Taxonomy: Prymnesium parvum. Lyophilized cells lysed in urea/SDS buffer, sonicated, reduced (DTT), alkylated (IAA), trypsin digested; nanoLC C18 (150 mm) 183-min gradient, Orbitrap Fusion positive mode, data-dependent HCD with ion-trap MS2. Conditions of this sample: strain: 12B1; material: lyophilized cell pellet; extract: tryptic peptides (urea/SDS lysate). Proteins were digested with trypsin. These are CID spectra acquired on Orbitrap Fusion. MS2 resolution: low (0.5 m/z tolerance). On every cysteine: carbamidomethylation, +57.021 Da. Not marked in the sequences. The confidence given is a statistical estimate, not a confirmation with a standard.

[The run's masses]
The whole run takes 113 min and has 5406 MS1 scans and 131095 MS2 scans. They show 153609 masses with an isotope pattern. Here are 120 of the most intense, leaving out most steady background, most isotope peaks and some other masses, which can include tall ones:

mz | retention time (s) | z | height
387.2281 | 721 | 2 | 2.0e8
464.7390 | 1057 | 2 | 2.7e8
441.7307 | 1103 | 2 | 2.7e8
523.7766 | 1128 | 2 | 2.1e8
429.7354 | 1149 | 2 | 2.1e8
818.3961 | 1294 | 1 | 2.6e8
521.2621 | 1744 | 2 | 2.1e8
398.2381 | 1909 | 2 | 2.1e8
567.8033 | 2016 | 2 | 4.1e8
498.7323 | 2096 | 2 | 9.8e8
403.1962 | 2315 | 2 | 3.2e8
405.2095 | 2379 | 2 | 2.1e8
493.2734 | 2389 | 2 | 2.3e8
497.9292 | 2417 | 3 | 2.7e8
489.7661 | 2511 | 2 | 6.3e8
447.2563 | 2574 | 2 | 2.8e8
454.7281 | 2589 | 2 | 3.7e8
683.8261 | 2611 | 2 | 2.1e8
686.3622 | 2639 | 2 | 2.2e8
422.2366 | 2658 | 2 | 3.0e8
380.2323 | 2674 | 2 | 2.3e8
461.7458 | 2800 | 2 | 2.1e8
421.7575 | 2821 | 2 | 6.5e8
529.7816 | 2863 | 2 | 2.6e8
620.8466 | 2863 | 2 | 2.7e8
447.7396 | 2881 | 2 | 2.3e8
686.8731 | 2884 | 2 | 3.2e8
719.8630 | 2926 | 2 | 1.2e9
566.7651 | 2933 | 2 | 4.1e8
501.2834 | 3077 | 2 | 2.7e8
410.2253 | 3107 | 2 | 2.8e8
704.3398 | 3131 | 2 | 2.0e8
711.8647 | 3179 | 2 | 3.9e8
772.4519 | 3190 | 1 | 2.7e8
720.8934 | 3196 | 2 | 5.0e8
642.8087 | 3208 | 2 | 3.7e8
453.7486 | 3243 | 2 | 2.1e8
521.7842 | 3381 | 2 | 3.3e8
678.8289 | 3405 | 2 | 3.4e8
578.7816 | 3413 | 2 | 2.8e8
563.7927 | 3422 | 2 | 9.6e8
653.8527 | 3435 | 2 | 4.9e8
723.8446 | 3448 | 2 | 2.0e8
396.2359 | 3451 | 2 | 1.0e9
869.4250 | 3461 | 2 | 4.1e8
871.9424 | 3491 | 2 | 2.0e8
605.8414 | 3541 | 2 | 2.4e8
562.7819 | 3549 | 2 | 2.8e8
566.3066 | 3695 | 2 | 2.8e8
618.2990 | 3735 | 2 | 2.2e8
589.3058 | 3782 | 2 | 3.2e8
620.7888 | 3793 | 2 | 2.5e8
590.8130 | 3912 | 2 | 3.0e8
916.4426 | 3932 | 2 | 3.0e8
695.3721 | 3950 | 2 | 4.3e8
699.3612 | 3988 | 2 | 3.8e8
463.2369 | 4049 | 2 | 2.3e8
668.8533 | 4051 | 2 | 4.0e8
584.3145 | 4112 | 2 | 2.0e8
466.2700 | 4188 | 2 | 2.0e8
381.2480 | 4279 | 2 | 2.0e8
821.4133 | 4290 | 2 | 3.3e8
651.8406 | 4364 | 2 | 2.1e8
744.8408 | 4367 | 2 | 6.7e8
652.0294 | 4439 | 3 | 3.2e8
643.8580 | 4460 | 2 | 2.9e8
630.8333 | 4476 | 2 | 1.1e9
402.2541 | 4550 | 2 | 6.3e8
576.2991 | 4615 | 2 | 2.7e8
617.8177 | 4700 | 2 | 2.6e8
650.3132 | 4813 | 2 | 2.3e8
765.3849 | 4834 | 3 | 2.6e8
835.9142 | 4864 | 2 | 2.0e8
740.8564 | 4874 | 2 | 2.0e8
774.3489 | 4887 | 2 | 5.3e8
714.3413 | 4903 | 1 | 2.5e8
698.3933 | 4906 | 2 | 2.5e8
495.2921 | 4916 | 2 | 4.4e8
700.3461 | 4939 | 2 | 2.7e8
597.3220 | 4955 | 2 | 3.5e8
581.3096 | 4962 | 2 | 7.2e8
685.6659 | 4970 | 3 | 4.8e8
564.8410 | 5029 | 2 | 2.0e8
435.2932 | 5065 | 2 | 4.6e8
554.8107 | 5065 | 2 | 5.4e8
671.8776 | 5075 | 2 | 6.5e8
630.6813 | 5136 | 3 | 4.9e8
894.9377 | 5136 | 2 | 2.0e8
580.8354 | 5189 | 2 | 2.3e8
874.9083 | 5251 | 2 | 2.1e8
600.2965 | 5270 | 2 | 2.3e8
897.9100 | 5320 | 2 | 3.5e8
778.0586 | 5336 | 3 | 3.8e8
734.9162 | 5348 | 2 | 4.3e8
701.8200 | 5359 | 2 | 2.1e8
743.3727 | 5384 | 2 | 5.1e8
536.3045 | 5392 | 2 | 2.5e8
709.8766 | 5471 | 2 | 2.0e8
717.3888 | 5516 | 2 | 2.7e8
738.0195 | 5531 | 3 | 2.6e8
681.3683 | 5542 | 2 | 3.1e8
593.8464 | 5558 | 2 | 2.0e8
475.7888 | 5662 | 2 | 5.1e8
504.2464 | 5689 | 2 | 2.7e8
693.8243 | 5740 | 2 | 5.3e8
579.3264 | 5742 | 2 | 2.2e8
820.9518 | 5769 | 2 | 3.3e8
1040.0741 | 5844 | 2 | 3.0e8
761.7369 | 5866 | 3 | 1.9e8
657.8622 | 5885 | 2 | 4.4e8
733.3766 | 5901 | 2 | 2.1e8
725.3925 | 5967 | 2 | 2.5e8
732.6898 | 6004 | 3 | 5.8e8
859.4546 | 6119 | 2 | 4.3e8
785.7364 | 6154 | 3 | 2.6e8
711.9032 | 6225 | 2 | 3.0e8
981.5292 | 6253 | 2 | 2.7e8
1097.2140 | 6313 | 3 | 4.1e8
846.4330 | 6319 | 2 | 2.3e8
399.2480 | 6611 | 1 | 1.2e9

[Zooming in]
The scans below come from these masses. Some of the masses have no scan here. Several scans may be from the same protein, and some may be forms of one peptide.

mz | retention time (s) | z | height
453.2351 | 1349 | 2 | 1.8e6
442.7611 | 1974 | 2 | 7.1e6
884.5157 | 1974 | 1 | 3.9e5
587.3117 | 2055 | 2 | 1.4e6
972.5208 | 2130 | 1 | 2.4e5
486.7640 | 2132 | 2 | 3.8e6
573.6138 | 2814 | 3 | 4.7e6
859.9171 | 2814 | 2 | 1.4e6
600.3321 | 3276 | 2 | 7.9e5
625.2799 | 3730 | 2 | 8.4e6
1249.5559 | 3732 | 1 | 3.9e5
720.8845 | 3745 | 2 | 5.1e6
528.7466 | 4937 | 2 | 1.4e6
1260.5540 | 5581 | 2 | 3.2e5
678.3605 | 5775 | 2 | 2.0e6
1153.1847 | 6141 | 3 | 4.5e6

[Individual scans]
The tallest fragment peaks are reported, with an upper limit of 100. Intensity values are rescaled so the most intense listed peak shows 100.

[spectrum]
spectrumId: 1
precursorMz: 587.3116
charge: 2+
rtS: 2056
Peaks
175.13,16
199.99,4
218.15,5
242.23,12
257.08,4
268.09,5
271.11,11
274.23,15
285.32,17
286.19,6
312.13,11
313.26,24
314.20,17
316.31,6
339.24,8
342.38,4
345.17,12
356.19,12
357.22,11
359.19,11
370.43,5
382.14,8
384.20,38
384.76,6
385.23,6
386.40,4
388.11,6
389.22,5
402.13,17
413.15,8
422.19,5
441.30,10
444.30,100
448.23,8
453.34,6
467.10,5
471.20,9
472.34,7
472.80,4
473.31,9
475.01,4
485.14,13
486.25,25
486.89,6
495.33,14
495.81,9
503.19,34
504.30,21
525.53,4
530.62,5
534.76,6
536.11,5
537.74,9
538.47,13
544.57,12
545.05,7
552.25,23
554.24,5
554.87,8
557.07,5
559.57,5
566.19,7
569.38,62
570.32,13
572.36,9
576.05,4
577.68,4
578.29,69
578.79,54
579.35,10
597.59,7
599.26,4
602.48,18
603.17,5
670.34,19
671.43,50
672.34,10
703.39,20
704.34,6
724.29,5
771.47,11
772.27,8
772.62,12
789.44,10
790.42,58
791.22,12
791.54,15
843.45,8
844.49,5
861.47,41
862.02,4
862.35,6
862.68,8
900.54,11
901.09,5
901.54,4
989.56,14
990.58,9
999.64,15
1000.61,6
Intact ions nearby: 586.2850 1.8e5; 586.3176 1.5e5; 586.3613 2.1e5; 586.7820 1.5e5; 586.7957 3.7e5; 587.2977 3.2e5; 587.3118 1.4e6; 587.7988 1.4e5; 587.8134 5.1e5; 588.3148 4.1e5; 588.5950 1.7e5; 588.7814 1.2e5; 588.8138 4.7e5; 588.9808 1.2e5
Fragment annotation: [(175.13, "y1"), (242.23, "b3"), (274.23, "y2"), (285.32, "a4"), (313.26, "b4"), (345.17, "y3"), (356.19, "a5"), (384.20, "b5"), (453.34, "b6-H2O"), (471.20, "b6"), (473.31, "y4"), (495.33, "y10^2"), (554.24, "b7-H2O"), (572.36, "b7"), (578.29, "precursor-H2O^2"), (602.48, "y5"), (703.39, "y6"), (704.34, "y6 M+1"), (790.42, "y7"), (843.45, "y8-H2O"), (861.47, "y8"), (900.54, "b10"), (989.56, "y10"), (990.58, "y10 M+1"), (999.64, "b11"), (1000.61, "b11 M+1")]
What it could be:
* ALGAASTEQAVR (0.99)
Protein: NLE domain-containing protein (AB1Y20_000554, A0AB34K8B3)

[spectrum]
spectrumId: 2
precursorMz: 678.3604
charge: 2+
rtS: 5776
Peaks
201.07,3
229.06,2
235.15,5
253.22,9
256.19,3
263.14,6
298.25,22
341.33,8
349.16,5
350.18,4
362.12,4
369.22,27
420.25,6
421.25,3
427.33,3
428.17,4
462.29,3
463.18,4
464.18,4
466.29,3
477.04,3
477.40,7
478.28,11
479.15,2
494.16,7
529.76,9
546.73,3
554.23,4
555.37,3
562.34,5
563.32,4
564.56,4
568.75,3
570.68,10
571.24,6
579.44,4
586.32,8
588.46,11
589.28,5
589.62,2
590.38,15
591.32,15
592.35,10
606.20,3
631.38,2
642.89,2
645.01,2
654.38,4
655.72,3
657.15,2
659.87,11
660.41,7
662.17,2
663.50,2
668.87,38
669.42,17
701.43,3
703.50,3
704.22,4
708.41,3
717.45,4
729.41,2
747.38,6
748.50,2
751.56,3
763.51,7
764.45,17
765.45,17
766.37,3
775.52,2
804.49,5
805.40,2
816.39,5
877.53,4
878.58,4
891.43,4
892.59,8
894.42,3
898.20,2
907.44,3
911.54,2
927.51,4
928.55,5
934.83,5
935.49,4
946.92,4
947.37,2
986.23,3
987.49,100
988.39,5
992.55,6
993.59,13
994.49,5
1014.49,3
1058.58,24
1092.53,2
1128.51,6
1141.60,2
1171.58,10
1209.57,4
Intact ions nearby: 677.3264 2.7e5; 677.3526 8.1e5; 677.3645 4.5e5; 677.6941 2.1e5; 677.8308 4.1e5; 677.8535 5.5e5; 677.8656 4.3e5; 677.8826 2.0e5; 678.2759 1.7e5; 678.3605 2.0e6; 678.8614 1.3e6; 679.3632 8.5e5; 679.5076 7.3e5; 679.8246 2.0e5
Fragment annotation: [(298.25, "b3"), (341.33, "a4"), (369.22, "b4"), (462.29, "y3"), (466.29, "b5"), (529.76, "y9^2"), (579.44, "b6"), (586.32, "y10^2"), (591.32, "y4"), (668.87, "precursor-H2O^2"), (747.38, "b8-H2O"), (748.50, "b8-H2O M+1"), (894.42, "b9"), (987.49, "y8"), (988.39, "y8 M+1"), (1058.58, "y9"), (1171.58, "y10"), (1209.57, "b11")]
What it could be:
* ALLAPLDAEWEK (0.99)
Protein: Protein transport protein SEC24 (AB1Y20_013428, A0AB34IH90)

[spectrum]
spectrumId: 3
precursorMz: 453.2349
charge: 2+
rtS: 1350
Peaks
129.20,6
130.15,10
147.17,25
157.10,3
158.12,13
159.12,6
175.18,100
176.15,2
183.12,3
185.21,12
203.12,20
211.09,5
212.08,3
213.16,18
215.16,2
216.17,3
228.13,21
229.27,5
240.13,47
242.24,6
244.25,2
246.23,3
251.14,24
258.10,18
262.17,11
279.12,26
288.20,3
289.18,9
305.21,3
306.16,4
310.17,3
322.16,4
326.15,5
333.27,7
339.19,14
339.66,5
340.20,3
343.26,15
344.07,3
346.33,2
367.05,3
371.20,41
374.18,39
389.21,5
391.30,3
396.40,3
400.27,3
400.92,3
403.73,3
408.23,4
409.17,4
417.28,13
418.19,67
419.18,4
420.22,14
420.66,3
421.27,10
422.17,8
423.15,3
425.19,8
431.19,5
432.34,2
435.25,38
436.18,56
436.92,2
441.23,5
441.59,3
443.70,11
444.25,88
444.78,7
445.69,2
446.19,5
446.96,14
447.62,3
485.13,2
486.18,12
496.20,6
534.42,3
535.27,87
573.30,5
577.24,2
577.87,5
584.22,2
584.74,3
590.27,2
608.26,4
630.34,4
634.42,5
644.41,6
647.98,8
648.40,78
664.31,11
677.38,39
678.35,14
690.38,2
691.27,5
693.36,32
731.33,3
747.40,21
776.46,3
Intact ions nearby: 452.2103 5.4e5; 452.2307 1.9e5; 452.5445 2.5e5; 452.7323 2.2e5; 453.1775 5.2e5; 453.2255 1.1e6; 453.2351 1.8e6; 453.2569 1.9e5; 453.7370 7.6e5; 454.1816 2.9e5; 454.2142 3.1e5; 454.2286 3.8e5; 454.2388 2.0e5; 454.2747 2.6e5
Fragment annotation: [(157.10, "y1-H2O"), (158.12, "y1-NH3"), (175.18, "y1"), (240.13, "b3-H2O"), (258.10, "b3"), (262.17, "y2"), (333.27, "y3"), (343.26, "a4"), (371.20, "b4"), (374.18, "y7^2"), (420.22, "y4"), (444.25, "precursor-H2O^2"), (486.18, "b5"), (535.27, "y5"), (573.30, "b6"), (630.34, "y6-H2O"), (644.41, "b7"), (648.40, "y6"), (731.33, "b8"), (747.40, "y7")]
What it could be:
* GTVIDSASR (0.99)
Protein: Guanine deaminase (AB1Y20_001666, A0AB34KC02)

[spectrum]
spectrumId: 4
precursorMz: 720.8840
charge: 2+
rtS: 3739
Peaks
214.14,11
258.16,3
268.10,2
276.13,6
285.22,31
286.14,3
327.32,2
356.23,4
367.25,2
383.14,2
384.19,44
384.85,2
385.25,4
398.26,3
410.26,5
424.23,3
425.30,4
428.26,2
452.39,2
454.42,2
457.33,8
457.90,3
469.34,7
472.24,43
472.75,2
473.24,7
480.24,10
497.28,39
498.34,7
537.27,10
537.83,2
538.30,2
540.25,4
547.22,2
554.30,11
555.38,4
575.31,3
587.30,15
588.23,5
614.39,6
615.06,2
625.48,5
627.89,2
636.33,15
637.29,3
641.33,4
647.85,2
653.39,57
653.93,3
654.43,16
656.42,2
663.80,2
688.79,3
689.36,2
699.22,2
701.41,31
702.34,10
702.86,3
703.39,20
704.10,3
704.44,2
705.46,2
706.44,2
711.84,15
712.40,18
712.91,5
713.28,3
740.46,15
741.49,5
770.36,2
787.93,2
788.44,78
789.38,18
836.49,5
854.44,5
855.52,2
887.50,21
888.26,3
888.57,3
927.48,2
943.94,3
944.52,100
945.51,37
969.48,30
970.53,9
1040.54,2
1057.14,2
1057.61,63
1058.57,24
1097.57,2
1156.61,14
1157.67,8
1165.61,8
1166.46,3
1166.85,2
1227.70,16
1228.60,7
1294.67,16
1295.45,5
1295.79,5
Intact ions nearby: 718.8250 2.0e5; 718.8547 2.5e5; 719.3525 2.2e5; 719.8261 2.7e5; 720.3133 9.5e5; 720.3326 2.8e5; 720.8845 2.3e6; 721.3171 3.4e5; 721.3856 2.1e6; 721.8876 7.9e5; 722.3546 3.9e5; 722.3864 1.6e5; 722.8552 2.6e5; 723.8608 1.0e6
Fragment annotation: [(214.14, "b2"), (258.16, "y2-H2O"), (268.10, "b3-NH3"), (276.13, "y2"), (285.22, "b3"), (356.23, "a4"), (367.25, "b4-NH3"), (384.19, "b4"), (469.34, "a5"), (472.24, "y4"), (480.24, "b5-NH3"), (497.28, "b5"), (498.34, "b5 M+1"), (537.27, "b6-NH3"), (554.30, "b6"), (555.38, "b6 M+1"), (587.30, "y5"), (588.23, "y5 M+1"), (614.39, "y12^2"), (636.33, "b7-NH3"), (637.29, "b7-NH3 M+1"), (653.39, "b7"), (701.41, "y6"), (702.34, "y6 M+1"), (711.84, "precursor-H2O^2"), (740.46, "b8"), (741.49, "b8 M+1"), (770.36, "y7-H2O"), (788.44, "y7"), (789.38, "y7 M+1"), (836.49, "b9-H2O"), (854.44, "b9"), (855.52, "b9 M+1"), (887.50, "y8"), (944.52, "y9"), (945.51, "y9 M+1"), (969.48, "b10"), (970.53, "b10 M+1"), (1057.61, "y10"), (1058.57, "y10 M+1"), (1156.61, "y11"), (1157.67, "y11 M+1"), (1165.61, "b12"), (1166.46, "b12 M+1"), (1227.70, "y12"), (1228.60, "y12 M+1"), (1294.67, "b13")]
What it could be:
* NVAVIGVSNDPVEK (0.99)
Protein: Alkyl hydroperoxide reductase subunit C/ Thiol specific antioxidant domain-containing protein (AB1Y20_014076, A0AB34IIB0)

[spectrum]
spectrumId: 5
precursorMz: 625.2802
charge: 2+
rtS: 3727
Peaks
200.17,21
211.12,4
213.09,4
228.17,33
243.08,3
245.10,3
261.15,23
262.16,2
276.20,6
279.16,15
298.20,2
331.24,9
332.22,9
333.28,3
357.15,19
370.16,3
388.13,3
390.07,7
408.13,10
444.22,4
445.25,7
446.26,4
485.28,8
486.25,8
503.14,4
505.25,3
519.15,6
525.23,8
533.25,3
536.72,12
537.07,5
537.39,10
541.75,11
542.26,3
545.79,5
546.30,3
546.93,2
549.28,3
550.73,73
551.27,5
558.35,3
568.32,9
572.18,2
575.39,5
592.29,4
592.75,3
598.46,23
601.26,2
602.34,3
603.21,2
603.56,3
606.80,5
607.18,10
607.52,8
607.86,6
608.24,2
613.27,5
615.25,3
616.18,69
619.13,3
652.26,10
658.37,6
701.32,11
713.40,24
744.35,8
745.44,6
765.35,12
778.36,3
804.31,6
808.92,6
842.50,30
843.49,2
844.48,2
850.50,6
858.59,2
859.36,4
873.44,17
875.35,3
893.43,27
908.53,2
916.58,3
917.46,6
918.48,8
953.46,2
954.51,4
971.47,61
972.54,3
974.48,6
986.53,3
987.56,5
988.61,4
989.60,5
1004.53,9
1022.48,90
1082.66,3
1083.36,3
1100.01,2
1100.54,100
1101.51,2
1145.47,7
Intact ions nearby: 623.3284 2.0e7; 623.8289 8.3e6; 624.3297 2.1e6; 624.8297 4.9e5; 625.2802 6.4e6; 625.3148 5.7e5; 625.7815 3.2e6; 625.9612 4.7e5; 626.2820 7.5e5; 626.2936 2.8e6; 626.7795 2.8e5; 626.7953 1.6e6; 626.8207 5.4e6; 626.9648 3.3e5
Fragment annotation: [(200.17, "a2"), (211.12, "b2-NH3"), (228.17, "b2"), (261.15, "y2-H2O"), (279.16, "y2"), (357.15, "b3"), (408.13, "y3"), (485.28, "b4"), (486.25, "b8^2"), (537.39, "y4"), (550.73, "b9^2"), (568.32, "y9^2"), (598.46, "b5"), (616.18, "precursor-H2O^2"), (652.26, "y5"), (713.40, "b6"), (765.35, "y6"), (842.50, "b7"), (843.49, "b7 M+1"), (893.43, "y7"), (953.46, "b8-H2O"), (954.51, "b8-NH3"), (971.47, "b8"), (972.54, "b8 M+1"), (1004.53, "y8-H2O"), (1022.48, "y8"), (1100.54, "b9"), (1101.51, "b9 M+1")]
What it could be:
* NLEKLDEEEM (0.99)
Protein: Uncharacterized protein (AB1Y20_009195, A0AB34K356)

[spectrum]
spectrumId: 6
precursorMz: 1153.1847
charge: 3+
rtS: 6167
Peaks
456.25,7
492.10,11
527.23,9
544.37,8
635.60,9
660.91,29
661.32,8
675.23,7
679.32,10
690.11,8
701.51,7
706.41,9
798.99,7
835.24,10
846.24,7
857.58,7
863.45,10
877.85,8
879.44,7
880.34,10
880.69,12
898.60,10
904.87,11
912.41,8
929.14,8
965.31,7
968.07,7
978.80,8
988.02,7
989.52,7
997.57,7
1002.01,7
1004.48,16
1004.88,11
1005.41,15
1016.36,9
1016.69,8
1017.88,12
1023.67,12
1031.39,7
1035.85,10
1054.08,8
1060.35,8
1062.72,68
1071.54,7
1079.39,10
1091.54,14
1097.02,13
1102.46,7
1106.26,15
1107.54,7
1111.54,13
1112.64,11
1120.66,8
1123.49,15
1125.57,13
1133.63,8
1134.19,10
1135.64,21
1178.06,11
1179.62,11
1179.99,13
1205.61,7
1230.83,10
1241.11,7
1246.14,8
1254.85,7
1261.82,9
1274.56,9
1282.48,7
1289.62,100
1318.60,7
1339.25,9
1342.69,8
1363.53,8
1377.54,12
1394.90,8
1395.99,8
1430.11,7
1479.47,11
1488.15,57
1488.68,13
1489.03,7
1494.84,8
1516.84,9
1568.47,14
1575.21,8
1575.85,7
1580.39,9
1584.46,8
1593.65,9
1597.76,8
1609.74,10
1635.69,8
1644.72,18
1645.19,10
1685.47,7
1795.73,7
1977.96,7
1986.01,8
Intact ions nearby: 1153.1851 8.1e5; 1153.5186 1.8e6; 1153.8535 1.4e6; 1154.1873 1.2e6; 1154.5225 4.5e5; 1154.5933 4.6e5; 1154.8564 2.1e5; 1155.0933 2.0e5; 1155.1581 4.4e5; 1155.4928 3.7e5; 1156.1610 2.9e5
Fragment annotation: [(706.41, "y5"), (863.45, "b9-NH3"), (877.85, "b16^2"), (880.34, "b9"), (989.52, "y16^2"), (1054.08, "y17^2"), (1062.72, "y27^3"), (1102.46, "y18-H2O^2"), (1111.54, "y18^2"), (1241.11, "y20^2"), (1254.85, "b23^2"), (1274.56, "y10"), (1289.62, "y21^2"), (1339.25, "y22^2"), (1488.15, "y25^2"), (1575.85, "b15-H2O"), (1593.65, "b15 or y27^2"), (1977.96, "y16")]
What it could be:
* AAEPNPSNVPCVDEICDDAEPVKEDIPWYK (0.90)
Protein: Uncharacterized protein (AB1Y20_009391, A0AB34K3Q1)

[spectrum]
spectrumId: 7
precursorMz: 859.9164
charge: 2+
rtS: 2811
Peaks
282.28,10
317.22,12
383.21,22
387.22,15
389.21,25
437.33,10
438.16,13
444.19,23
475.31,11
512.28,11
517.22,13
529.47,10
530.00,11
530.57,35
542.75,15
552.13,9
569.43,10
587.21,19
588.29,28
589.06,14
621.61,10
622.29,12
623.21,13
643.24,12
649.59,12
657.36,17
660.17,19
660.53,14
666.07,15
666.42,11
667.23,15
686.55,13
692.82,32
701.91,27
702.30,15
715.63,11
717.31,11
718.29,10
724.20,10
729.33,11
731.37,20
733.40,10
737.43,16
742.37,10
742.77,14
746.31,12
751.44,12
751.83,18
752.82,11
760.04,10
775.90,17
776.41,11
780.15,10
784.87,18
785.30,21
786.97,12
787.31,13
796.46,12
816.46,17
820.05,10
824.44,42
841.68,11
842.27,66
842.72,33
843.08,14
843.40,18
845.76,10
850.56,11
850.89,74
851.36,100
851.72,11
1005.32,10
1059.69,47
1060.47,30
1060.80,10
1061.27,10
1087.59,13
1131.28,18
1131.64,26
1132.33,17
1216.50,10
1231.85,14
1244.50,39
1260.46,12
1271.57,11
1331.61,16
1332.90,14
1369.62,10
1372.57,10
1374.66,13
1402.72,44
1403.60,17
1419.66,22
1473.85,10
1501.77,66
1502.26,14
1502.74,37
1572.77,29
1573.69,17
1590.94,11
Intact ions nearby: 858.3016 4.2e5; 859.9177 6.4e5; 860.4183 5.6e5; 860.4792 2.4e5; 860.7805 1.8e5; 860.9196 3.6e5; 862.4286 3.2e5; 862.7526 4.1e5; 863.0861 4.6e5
Fragment annotation: [(282.28, "b3-H2O"), (317.22, "y3"), (387.22, "b4"), (475.31, "y5"), (517.22, "a6"), (530.57, "y10^2"), (588.29, "y6"), (660.17, "b7"), (717.31, "y7"), (775.90, "y15^2"), (816.46, "b8"), (824.44, "y16^2"), (851.36, "precursor-H2O^2"), (1059.69, "y10"), (1131.64, "b11"), (1231.85, "y12"), (1244.50, "b12"), (1331.61, "b13"), (1332.90, "y13"), (1402.72, "b14"), (1403.60, "b14 M+1"), (1419.66, "y14"), (1501.77, "b15"), (1572.77, "b16"), (1573.69, "b16 M+1")]
What it could be:
* APMSTGDREGELSAVAK (0.99)
Protein: PGG domain-containing protein (AB1Y20_016345, A0AB34ICH5)

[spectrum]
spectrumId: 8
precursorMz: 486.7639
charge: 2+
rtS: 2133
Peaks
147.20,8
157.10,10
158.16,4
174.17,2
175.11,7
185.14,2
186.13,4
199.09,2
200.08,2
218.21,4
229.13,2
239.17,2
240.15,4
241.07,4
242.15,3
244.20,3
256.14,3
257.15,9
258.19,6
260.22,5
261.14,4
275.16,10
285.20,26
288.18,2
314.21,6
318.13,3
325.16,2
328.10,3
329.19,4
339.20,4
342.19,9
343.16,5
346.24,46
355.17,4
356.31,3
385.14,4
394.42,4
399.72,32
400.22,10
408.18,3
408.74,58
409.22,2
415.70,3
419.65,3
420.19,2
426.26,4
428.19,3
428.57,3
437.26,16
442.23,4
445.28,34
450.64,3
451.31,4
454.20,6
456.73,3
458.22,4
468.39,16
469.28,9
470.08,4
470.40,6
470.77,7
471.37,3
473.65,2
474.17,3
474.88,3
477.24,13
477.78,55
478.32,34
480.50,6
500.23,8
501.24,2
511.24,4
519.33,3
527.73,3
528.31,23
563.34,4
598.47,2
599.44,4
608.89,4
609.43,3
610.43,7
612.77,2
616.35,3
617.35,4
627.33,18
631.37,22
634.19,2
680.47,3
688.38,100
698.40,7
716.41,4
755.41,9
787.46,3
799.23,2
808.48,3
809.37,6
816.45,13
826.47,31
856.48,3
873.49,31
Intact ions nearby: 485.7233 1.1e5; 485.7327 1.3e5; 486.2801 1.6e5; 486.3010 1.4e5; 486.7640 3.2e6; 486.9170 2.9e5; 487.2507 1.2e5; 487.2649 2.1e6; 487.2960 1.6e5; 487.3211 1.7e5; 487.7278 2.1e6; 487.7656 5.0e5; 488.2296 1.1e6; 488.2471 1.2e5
Fragment annotation: [(147.20, "y1"), (157.10, "b2"), (257.15, "a3 or y2-H2O"), (275.16, "y2"), (285.20, "b3"), (325.16, "b4-NH3"), (329.19, "y3-NH3"), (342.19, "b4"), (346.24, "y3"), (408.74, "y7^2"), (437.26, "y8^2"), (445.28, "y4"), (477.78, "precursor-H2O^2"), (500.23, "a5"), (511.24, "b5-NH3"), (528.31, "b5"), (627.33, "b6"), (631.37, "y5"), (688.38, "y6"), (698.40, "b7"), (808.48, "b8-H2O"), (809.37, "b8-NH3"), (816.45, "y7"), (826.47, "b8"), (856.48, "y8-NH3"), (873.49, "y8")]
What it could be:
* VGQGWVAQK (0.99)
Protein: PGG domain-containing protein (AB1Y20_016345, A0AB34ICH5)

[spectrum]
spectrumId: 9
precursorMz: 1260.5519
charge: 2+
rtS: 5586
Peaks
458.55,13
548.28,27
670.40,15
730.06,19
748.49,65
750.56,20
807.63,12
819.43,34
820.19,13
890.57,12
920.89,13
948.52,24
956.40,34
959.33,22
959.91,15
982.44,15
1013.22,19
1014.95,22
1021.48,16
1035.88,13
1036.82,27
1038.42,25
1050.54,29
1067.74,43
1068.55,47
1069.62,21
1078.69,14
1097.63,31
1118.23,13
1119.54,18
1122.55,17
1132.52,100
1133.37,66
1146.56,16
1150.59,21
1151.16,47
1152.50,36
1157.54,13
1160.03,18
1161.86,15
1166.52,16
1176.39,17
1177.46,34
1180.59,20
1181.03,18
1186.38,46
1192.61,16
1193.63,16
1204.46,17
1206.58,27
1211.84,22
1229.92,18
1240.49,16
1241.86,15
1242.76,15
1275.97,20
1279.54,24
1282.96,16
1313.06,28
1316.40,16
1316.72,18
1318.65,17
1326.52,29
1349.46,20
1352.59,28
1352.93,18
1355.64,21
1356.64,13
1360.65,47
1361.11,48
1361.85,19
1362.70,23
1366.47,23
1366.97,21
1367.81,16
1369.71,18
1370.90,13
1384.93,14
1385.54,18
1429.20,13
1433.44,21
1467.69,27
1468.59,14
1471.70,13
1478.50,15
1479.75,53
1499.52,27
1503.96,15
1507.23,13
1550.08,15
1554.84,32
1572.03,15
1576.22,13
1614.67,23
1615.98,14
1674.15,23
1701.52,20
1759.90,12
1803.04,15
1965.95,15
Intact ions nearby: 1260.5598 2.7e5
Fragment annotation: [(548.28, "y4"), (748.49, "y6"), (819.43, "y7"), (948.52, "y8"), (1132.52, "y10"), (1133.37, "y10 M+1"), (1151.16, "y21-H2O^2"), (1160.03, "y21^2"), (1240.49, "b12"), (1279.54, "y11"), (1369.71, "b13-H2O"), (1370.90, "b13-H2O M+1"), (1467.69, "y13"), (1468.59, "y13 M+1"), (1614.67, "y14")]
What it could be:
* SLSNTDAESFTSFPSEASIDEER selected as M+1 (0.99)
Protein: Protein kinase domain-containing protein (AB1Y20_017420, A0AB34JN43)

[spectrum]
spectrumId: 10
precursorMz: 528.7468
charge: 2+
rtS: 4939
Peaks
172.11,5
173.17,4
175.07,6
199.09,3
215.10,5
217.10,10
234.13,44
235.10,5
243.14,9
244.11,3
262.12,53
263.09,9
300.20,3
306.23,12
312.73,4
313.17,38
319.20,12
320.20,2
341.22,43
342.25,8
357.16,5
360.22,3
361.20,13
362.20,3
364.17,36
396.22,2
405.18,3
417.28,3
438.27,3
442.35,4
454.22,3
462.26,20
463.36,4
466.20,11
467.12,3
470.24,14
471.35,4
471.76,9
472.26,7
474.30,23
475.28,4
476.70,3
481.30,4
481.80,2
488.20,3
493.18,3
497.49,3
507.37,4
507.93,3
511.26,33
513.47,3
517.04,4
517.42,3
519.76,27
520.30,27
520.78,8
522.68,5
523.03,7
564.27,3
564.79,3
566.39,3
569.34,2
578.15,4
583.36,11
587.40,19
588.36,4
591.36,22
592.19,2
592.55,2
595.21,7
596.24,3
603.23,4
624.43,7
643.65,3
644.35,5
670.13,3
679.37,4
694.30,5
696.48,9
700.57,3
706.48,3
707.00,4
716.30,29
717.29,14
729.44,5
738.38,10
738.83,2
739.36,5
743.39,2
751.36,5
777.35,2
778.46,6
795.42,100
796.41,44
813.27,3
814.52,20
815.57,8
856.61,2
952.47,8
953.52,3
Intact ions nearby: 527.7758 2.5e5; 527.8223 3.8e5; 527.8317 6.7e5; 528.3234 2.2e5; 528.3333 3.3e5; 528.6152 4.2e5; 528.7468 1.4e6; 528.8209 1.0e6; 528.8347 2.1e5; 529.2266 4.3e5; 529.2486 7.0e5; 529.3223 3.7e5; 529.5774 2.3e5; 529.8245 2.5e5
Fragment annotation: [(175.07, "y1"), (234.13, "a2"), (262.12, "b2"), (306.23, "y2"), (319.20, "b3"), (405.18, "y3"), (462.26, "y4"), (463.36, "y4 M+1"), (466.20, "b4"), (467.12, "b4 M+1"), (471.76, "y8^2"), (519.76, "precursor-H2O^2"), (591.36, "y5"), (592.19, "y5 M+1"), (595.21, "b5"), (596.24, "b5 M+1"), (738.38, "y6"), (751.36, "b7"), (777.35, "y7-H2O"), (795.42, "y7"), (796.41, "y7 M+1")]
What it could be:
* NFGFEGVMR (0.99)
Protein: Protein transport protein SEC24 (AB1Y20_013428, A0AB34IH90)

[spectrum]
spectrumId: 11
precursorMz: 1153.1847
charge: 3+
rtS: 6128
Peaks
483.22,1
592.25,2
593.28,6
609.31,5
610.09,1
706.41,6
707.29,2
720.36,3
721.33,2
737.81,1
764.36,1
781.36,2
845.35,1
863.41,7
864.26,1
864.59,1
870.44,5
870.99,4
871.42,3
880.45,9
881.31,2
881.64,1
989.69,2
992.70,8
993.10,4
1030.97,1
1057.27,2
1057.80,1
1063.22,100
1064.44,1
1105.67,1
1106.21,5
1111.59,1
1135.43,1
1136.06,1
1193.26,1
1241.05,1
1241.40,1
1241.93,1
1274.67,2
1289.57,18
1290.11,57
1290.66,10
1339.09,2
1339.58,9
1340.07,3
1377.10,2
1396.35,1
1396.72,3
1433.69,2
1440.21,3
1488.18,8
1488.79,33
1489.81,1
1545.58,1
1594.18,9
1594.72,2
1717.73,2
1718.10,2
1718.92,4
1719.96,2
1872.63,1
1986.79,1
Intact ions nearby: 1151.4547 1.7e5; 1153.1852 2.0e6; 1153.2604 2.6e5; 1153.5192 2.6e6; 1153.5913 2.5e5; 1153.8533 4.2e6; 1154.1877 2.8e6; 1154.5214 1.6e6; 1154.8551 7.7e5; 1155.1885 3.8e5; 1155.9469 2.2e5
Same precursor as scan 6. The peaks in common include that scan's b9, y5, y21^2, y22^2 and y25^2.
Fragment annotation: [(593.28, "y4"), (706.41, "y5"), (707.29, "y5 M+1"), (863.41, "b9-NH3"), (864.26, "b9-NH3 M+1"), (880.45, "b9"), (881.31, "b9 M+1"), (992.70, "b18^2 or y25^3"), (1063.22, "y27^3"), (1106.21, "y28^3"), (1289.57, "y21^2"), (1339.58, "y22^2"), (1488.18, "y25^2"), (1594.18, "y27^2")]
What it could be:
* AAEPNPSNVPCVDEICDDAEPVKEDIPWYK (0.90)
Protein: Uncharacterized protein (AB1Y20_009391, A0AB34K3Q1)

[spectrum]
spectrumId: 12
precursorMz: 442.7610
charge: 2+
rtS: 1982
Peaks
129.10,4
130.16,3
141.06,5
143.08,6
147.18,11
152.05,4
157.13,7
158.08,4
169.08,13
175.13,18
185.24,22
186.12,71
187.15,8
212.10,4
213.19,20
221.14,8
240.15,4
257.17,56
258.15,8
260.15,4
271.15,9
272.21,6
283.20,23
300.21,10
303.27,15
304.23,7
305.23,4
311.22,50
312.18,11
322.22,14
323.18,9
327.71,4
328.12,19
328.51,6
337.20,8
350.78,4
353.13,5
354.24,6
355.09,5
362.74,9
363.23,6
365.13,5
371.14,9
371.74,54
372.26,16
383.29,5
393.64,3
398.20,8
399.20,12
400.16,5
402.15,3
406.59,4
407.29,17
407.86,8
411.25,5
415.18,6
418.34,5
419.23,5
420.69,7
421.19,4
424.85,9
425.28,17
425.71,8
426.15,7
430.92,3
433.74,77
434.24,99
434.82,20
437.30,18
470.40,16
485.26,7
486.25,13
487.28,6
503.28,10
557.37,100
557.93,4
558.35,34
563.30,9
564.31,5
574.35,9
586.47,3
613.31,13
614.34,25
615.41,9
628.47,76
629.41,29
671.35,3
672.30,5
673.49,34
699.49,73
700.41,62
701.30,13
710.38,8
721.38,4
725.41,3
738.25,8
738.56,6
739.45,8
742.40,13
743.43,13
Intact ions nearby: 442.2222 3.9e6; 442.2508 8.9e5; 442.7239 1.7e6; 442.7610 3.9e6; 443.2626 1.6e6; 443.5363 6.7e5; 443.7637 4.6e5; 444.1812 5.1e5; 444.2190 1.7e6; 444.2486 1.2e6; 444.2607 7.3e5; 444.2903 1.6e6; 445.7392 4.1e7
Fragment annotation: [(129.10, "y1-H2O"), (147.18, "y1"), (169.08, "b2-NH3"), (186.12, "b2"), (240.15, "b3-NH3"), (257.17, "b3"), (260.15, "y2"), (311.22, "b4-NH3"), (328.12, "b4"), (398.20, "b5-NH3"), (407.29, "y8^2"), (415.18, "b5"), (434.24, "precursor-H2O^2"), (470.40, "y4"), (557.37, "y5"), (628.47, "y6"), (629.41, "y6 M+1"), (699.49, "y7"), (721.38, "b8-NH3")]
What it could be:
* ANAASPLIK (0.99)
Protein: PGG domain-containing protein (AB1Y20_016345, A0AB34ICH5)

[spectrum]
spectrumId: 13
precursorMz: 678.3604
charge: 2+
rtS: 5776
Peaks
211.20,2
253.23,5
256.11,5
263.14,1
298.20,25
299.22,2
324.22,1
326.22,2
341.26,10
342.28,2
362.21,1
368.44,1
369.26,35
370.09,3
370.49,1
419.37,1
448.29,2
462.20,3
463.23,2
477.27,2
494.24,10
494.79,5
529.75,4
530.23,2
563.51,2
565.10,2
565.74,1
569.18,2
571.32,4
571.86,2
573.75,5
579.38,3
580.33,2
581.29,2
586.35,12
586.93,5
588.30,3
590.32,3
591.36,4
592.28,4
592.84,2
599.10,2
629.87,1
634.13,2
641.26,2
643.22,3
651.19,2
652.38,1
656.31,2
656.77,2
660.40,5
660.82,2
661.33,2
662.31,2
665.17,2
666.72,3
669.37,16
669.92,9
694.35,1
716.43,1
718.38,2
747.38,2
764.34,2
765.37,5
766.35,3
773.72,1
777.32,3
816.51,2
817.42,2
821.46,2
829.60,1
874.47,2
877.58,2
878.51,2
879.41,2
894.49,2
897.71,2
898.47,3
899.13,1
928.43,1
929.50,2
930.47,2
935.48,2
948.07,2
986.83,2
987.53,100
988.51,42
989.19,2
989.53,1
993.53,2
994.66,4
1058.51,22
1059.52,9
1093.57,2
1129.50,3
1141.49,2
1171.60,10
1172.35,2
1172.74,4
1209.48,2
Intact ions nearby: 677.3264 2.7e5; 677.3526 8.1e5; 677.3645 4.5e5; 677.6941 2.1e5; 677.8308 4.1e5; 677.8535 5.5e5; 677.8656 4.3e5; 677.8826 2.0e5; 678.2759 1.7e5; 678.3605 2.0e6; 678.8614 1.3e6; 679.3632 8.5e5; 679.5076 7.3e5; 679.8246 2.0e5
Same precursor as scan 2 and at about the same time. Shared peaks include scan 2's b6, y3, y4, y8, y9, y9^2, y10 and y10^2.
Fragment annotation: [(298.20, "b3"), (341.26, "a4"), (369.26, "b4"), (370.09, "b4 M+1"), (448.29, "b5-H2O"), (462.20, "y3"), (494.24, "y8^2"), (529.75, "y9^2"), (579.38, "b6"), (586.35, "y10^2"), (591.36, "y4"), (662.31, "y5"), (669.37, "precursor-H2O^2"), (747.38, "b8-H2O"), (765.37, "b8"), (766.35, "b8 M+1"), (777.32, "y6"), (987.53, "y8"), (988.51, "y8 M+1"), (1058.51, "y9"), (1059.52, "y9 M+1"), (1171.60, "y10")]
What it could be:
* ALLAPLDAEWEK (0.99)
Protein: Protein transport protein SEC24 (AB1Y20_013428, A0AB34IH90)

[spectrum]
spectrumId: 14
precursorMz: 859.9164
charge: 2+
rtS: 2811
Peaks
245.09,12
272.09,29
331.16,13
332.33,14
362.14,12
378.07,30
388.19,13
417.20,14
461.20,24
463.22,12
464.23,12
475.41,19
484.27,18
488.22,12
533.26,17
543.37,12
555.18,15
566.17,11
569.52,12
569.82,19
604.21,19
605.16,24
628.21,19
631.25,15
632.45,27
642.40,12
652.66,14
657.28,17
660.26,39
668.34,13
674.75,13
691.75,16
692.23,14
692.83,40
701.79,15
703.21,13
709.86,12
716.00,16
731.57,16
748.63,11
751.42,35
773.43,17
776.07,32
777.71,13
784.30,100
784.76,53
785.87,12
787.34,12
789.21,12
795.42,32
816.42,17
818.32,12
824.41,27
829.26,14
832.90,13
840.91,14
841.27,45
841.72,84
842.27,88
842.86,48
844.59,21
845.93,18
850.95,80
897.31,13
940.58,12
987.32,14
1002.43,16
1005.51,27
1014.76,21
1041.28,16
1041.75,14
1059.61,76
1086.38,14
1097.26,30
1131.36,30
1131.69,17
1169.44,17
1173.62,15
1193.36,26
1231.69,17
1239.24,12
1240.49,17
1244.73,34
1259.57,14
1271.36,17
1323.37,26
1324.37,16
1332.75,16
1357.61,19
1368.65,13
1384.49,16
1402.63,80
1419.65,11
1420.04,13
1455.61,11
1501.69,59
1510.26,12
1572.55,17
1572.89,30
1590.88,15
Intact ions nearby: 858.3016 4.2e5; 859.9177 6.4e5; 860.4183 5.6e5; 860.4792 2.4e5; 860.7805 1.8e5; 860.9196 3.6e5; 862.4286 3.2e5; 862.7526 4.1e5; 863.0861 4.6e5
Same precursor as scan 7 and at about the same time. Shared peaks include scan 7's b16, y5, y10, y12, y13, y14, y15^2 and y16^2.
Fragment annotation: [(272.09, "a3"), (388.19, "y4"), (475.41, "y5"), (488.22, "b5"), (660.26, "b7"), (751.42, "b15^2"), (776.07, "y15^2"), (816.42, "b8"), (824.41, "y16^2"), (850.95, "precursor-H2O^2"), (1002.43, "b10"), (1059.61, "y10"), (1231.69, "y12"), (1244.73, "b12"), (1332.75, "y13"), (1402.63, "b14"), (1419.65, "y14"), (1501.69, "b15"), (1572.89, "b16")]
What it could be:
* APMSTGDREGELSAVAK (0.99)
Protein: PGG domain-containing protein (AB1Y20_016345, A0AB34ICH5)

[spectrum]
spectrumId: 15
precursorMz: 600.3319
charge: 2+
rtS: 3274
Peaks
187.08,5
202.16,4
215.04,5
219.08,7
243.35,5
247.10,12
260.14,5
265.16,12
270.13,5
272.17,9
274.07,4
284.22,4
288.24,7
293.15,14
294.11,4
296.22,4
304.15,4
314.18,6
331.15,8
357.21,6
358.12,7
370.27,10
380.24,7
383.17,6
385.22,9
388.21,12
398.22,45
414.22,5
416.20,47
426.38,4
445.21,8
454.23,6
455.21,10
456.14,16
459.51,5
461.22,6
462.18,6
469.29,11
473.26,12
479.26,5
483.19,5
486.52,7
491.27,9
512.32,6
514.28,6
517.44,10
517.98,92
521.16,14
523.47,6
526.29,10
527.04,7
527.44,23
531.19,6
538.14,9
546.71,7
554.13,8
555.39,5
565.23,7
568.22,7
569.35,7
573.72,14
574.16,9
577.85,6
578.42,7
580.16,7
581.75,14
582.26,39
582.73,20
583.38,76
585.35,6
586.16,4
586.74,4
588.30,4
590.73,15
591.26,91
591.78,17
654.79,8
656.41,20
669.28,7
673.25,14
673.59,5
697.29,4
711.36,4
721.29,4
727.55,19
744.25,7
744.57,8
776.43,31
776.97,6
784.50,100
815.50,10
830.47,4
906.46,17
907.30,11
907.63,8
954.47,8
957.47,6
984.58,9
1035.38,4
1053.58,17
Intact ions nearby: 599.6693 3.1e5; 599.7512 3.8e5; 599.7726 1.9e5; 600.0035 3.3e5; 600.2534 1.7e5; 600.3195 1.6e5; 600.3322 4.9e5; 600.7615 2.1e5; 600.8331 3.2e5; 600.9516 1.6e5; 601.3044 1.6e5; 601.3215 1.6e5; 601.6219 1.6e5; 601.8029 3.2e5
Fragment annotation: [(260.14, "y2"), (314.18, "y3-NH3"), (331.15, "y3"), (388.21, "a5"), (398.22, "b5-H2O"), (416.20, "b5"), (445.21, "a6"), (455.21, "b6-H2O"), (473.26, "b6"), (526.29, "b7-H2O"), (527.44, "y5"), (591.26, "precursor-H2O^2"), (656.41, "y6"), (673.25, "b8"), (727.55, "y7"), (784.50, "y8"), (1053.58, "b12")]
What it could be:
* GTSGLGAEPVAIK (0.99)
Protein: Protein kinase domain-containing protein (AB1Y20_017420, A0AB34JN43)

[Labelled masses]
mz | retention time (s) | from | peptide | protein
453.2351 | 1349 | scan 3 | GTVIDSASR | Guanine deaminase (A0AB34KC02)
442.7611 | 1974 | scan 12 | ANAASPLIK | PGG domain-containing protein (A0AB34ICH5)
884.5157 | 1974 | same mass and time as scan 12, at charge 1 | ANAASPLIK | PGG domain-containing protein (A0AB34ICH5)
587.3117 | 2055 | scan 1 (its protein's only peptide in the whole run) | ALGAASTEQAVR | NLE domain-containing protein (A0AB34K8B3) (rests on one peptide)
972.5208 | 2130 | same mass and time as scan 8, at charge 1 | VGQGWVAQK | PGG domain-containing protein (A0AB34ICH5)
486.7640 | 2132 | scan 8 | VGQGWVAQK | PGG domain-containing protein (A0AB34ICH5)
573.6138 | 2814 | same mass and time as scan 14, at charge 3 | APMSTGDREGELSAVAK | PGG domain-containing protein (A0AB34ICH5)
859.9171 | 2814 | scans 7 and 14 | APMSTGDREGELSAVAK | PGG domain-containing protein (A0AB34ICH5)
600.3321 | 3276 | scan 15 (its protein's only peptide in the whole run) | GTSGLGAEPVAIK | Protein kinase domain-containing protein (A0AB34JN43) (rests on one peptide)
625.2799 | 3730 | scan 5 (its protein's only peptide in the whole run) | NLEKLDEEEM | Uncharacterized protein (A0AB34K356) (rests on one peptide)
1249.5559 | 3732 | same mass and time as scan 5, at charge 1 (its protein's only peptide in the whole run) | NLEKLDEEEM | Uncharacterized protein (A0AB34K356) (rests on one peptide)
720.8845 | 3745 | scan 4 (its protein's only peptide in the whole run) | NVAVIGVSNDPVEK | Alkyl hydroperoxide reductase subunit C/ Thiol specific antioxidant domain-containing protein (A0AB34IIB0) (rests on one peptide)
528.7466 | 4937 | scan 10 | NFGFEGVMR | Protein transport protein SEC24 (A0AB34IH90)
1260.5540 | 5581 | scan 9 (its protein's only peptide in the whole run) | SLSNTDAESFTSFPSEASIDEER selected as M+1 | Protein kinase domain-containing protein (A0AB34JN43) (rests on one peptide)
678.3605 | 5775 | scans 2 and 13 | ALLAPLDAEWEK | Protein transport protein SEC24 (A0AB34IH90)
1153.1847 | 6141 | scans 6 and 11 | AAEPNPSNVPCVDEICDDAEPVKEDIPWYK | Uncharacterized protein (A0AB34K3Q1)

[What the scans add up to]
- Scans 2, 10 and 13: 2 peptides of Protein transport protein SEC24 (AB1Y20_013428, A0AB34IH90). These scans cover residues 660-671 and 739-747 of its 1097 residues.
- Scans 7, 8, 12 and 14: 3 peptides of PGG domain-containing protein (AB1Y20_016345, A0AB34ICH5). These scans cover residues 14-39 and 224-232 of its 234 residues.
- Scans 9 and 15: 2 peptides of Protein kinase domain-containing protein (AB1Y20_017420, A0AB34JN43). These scans cover residues 188-200 and 485-507 of its 567 residues.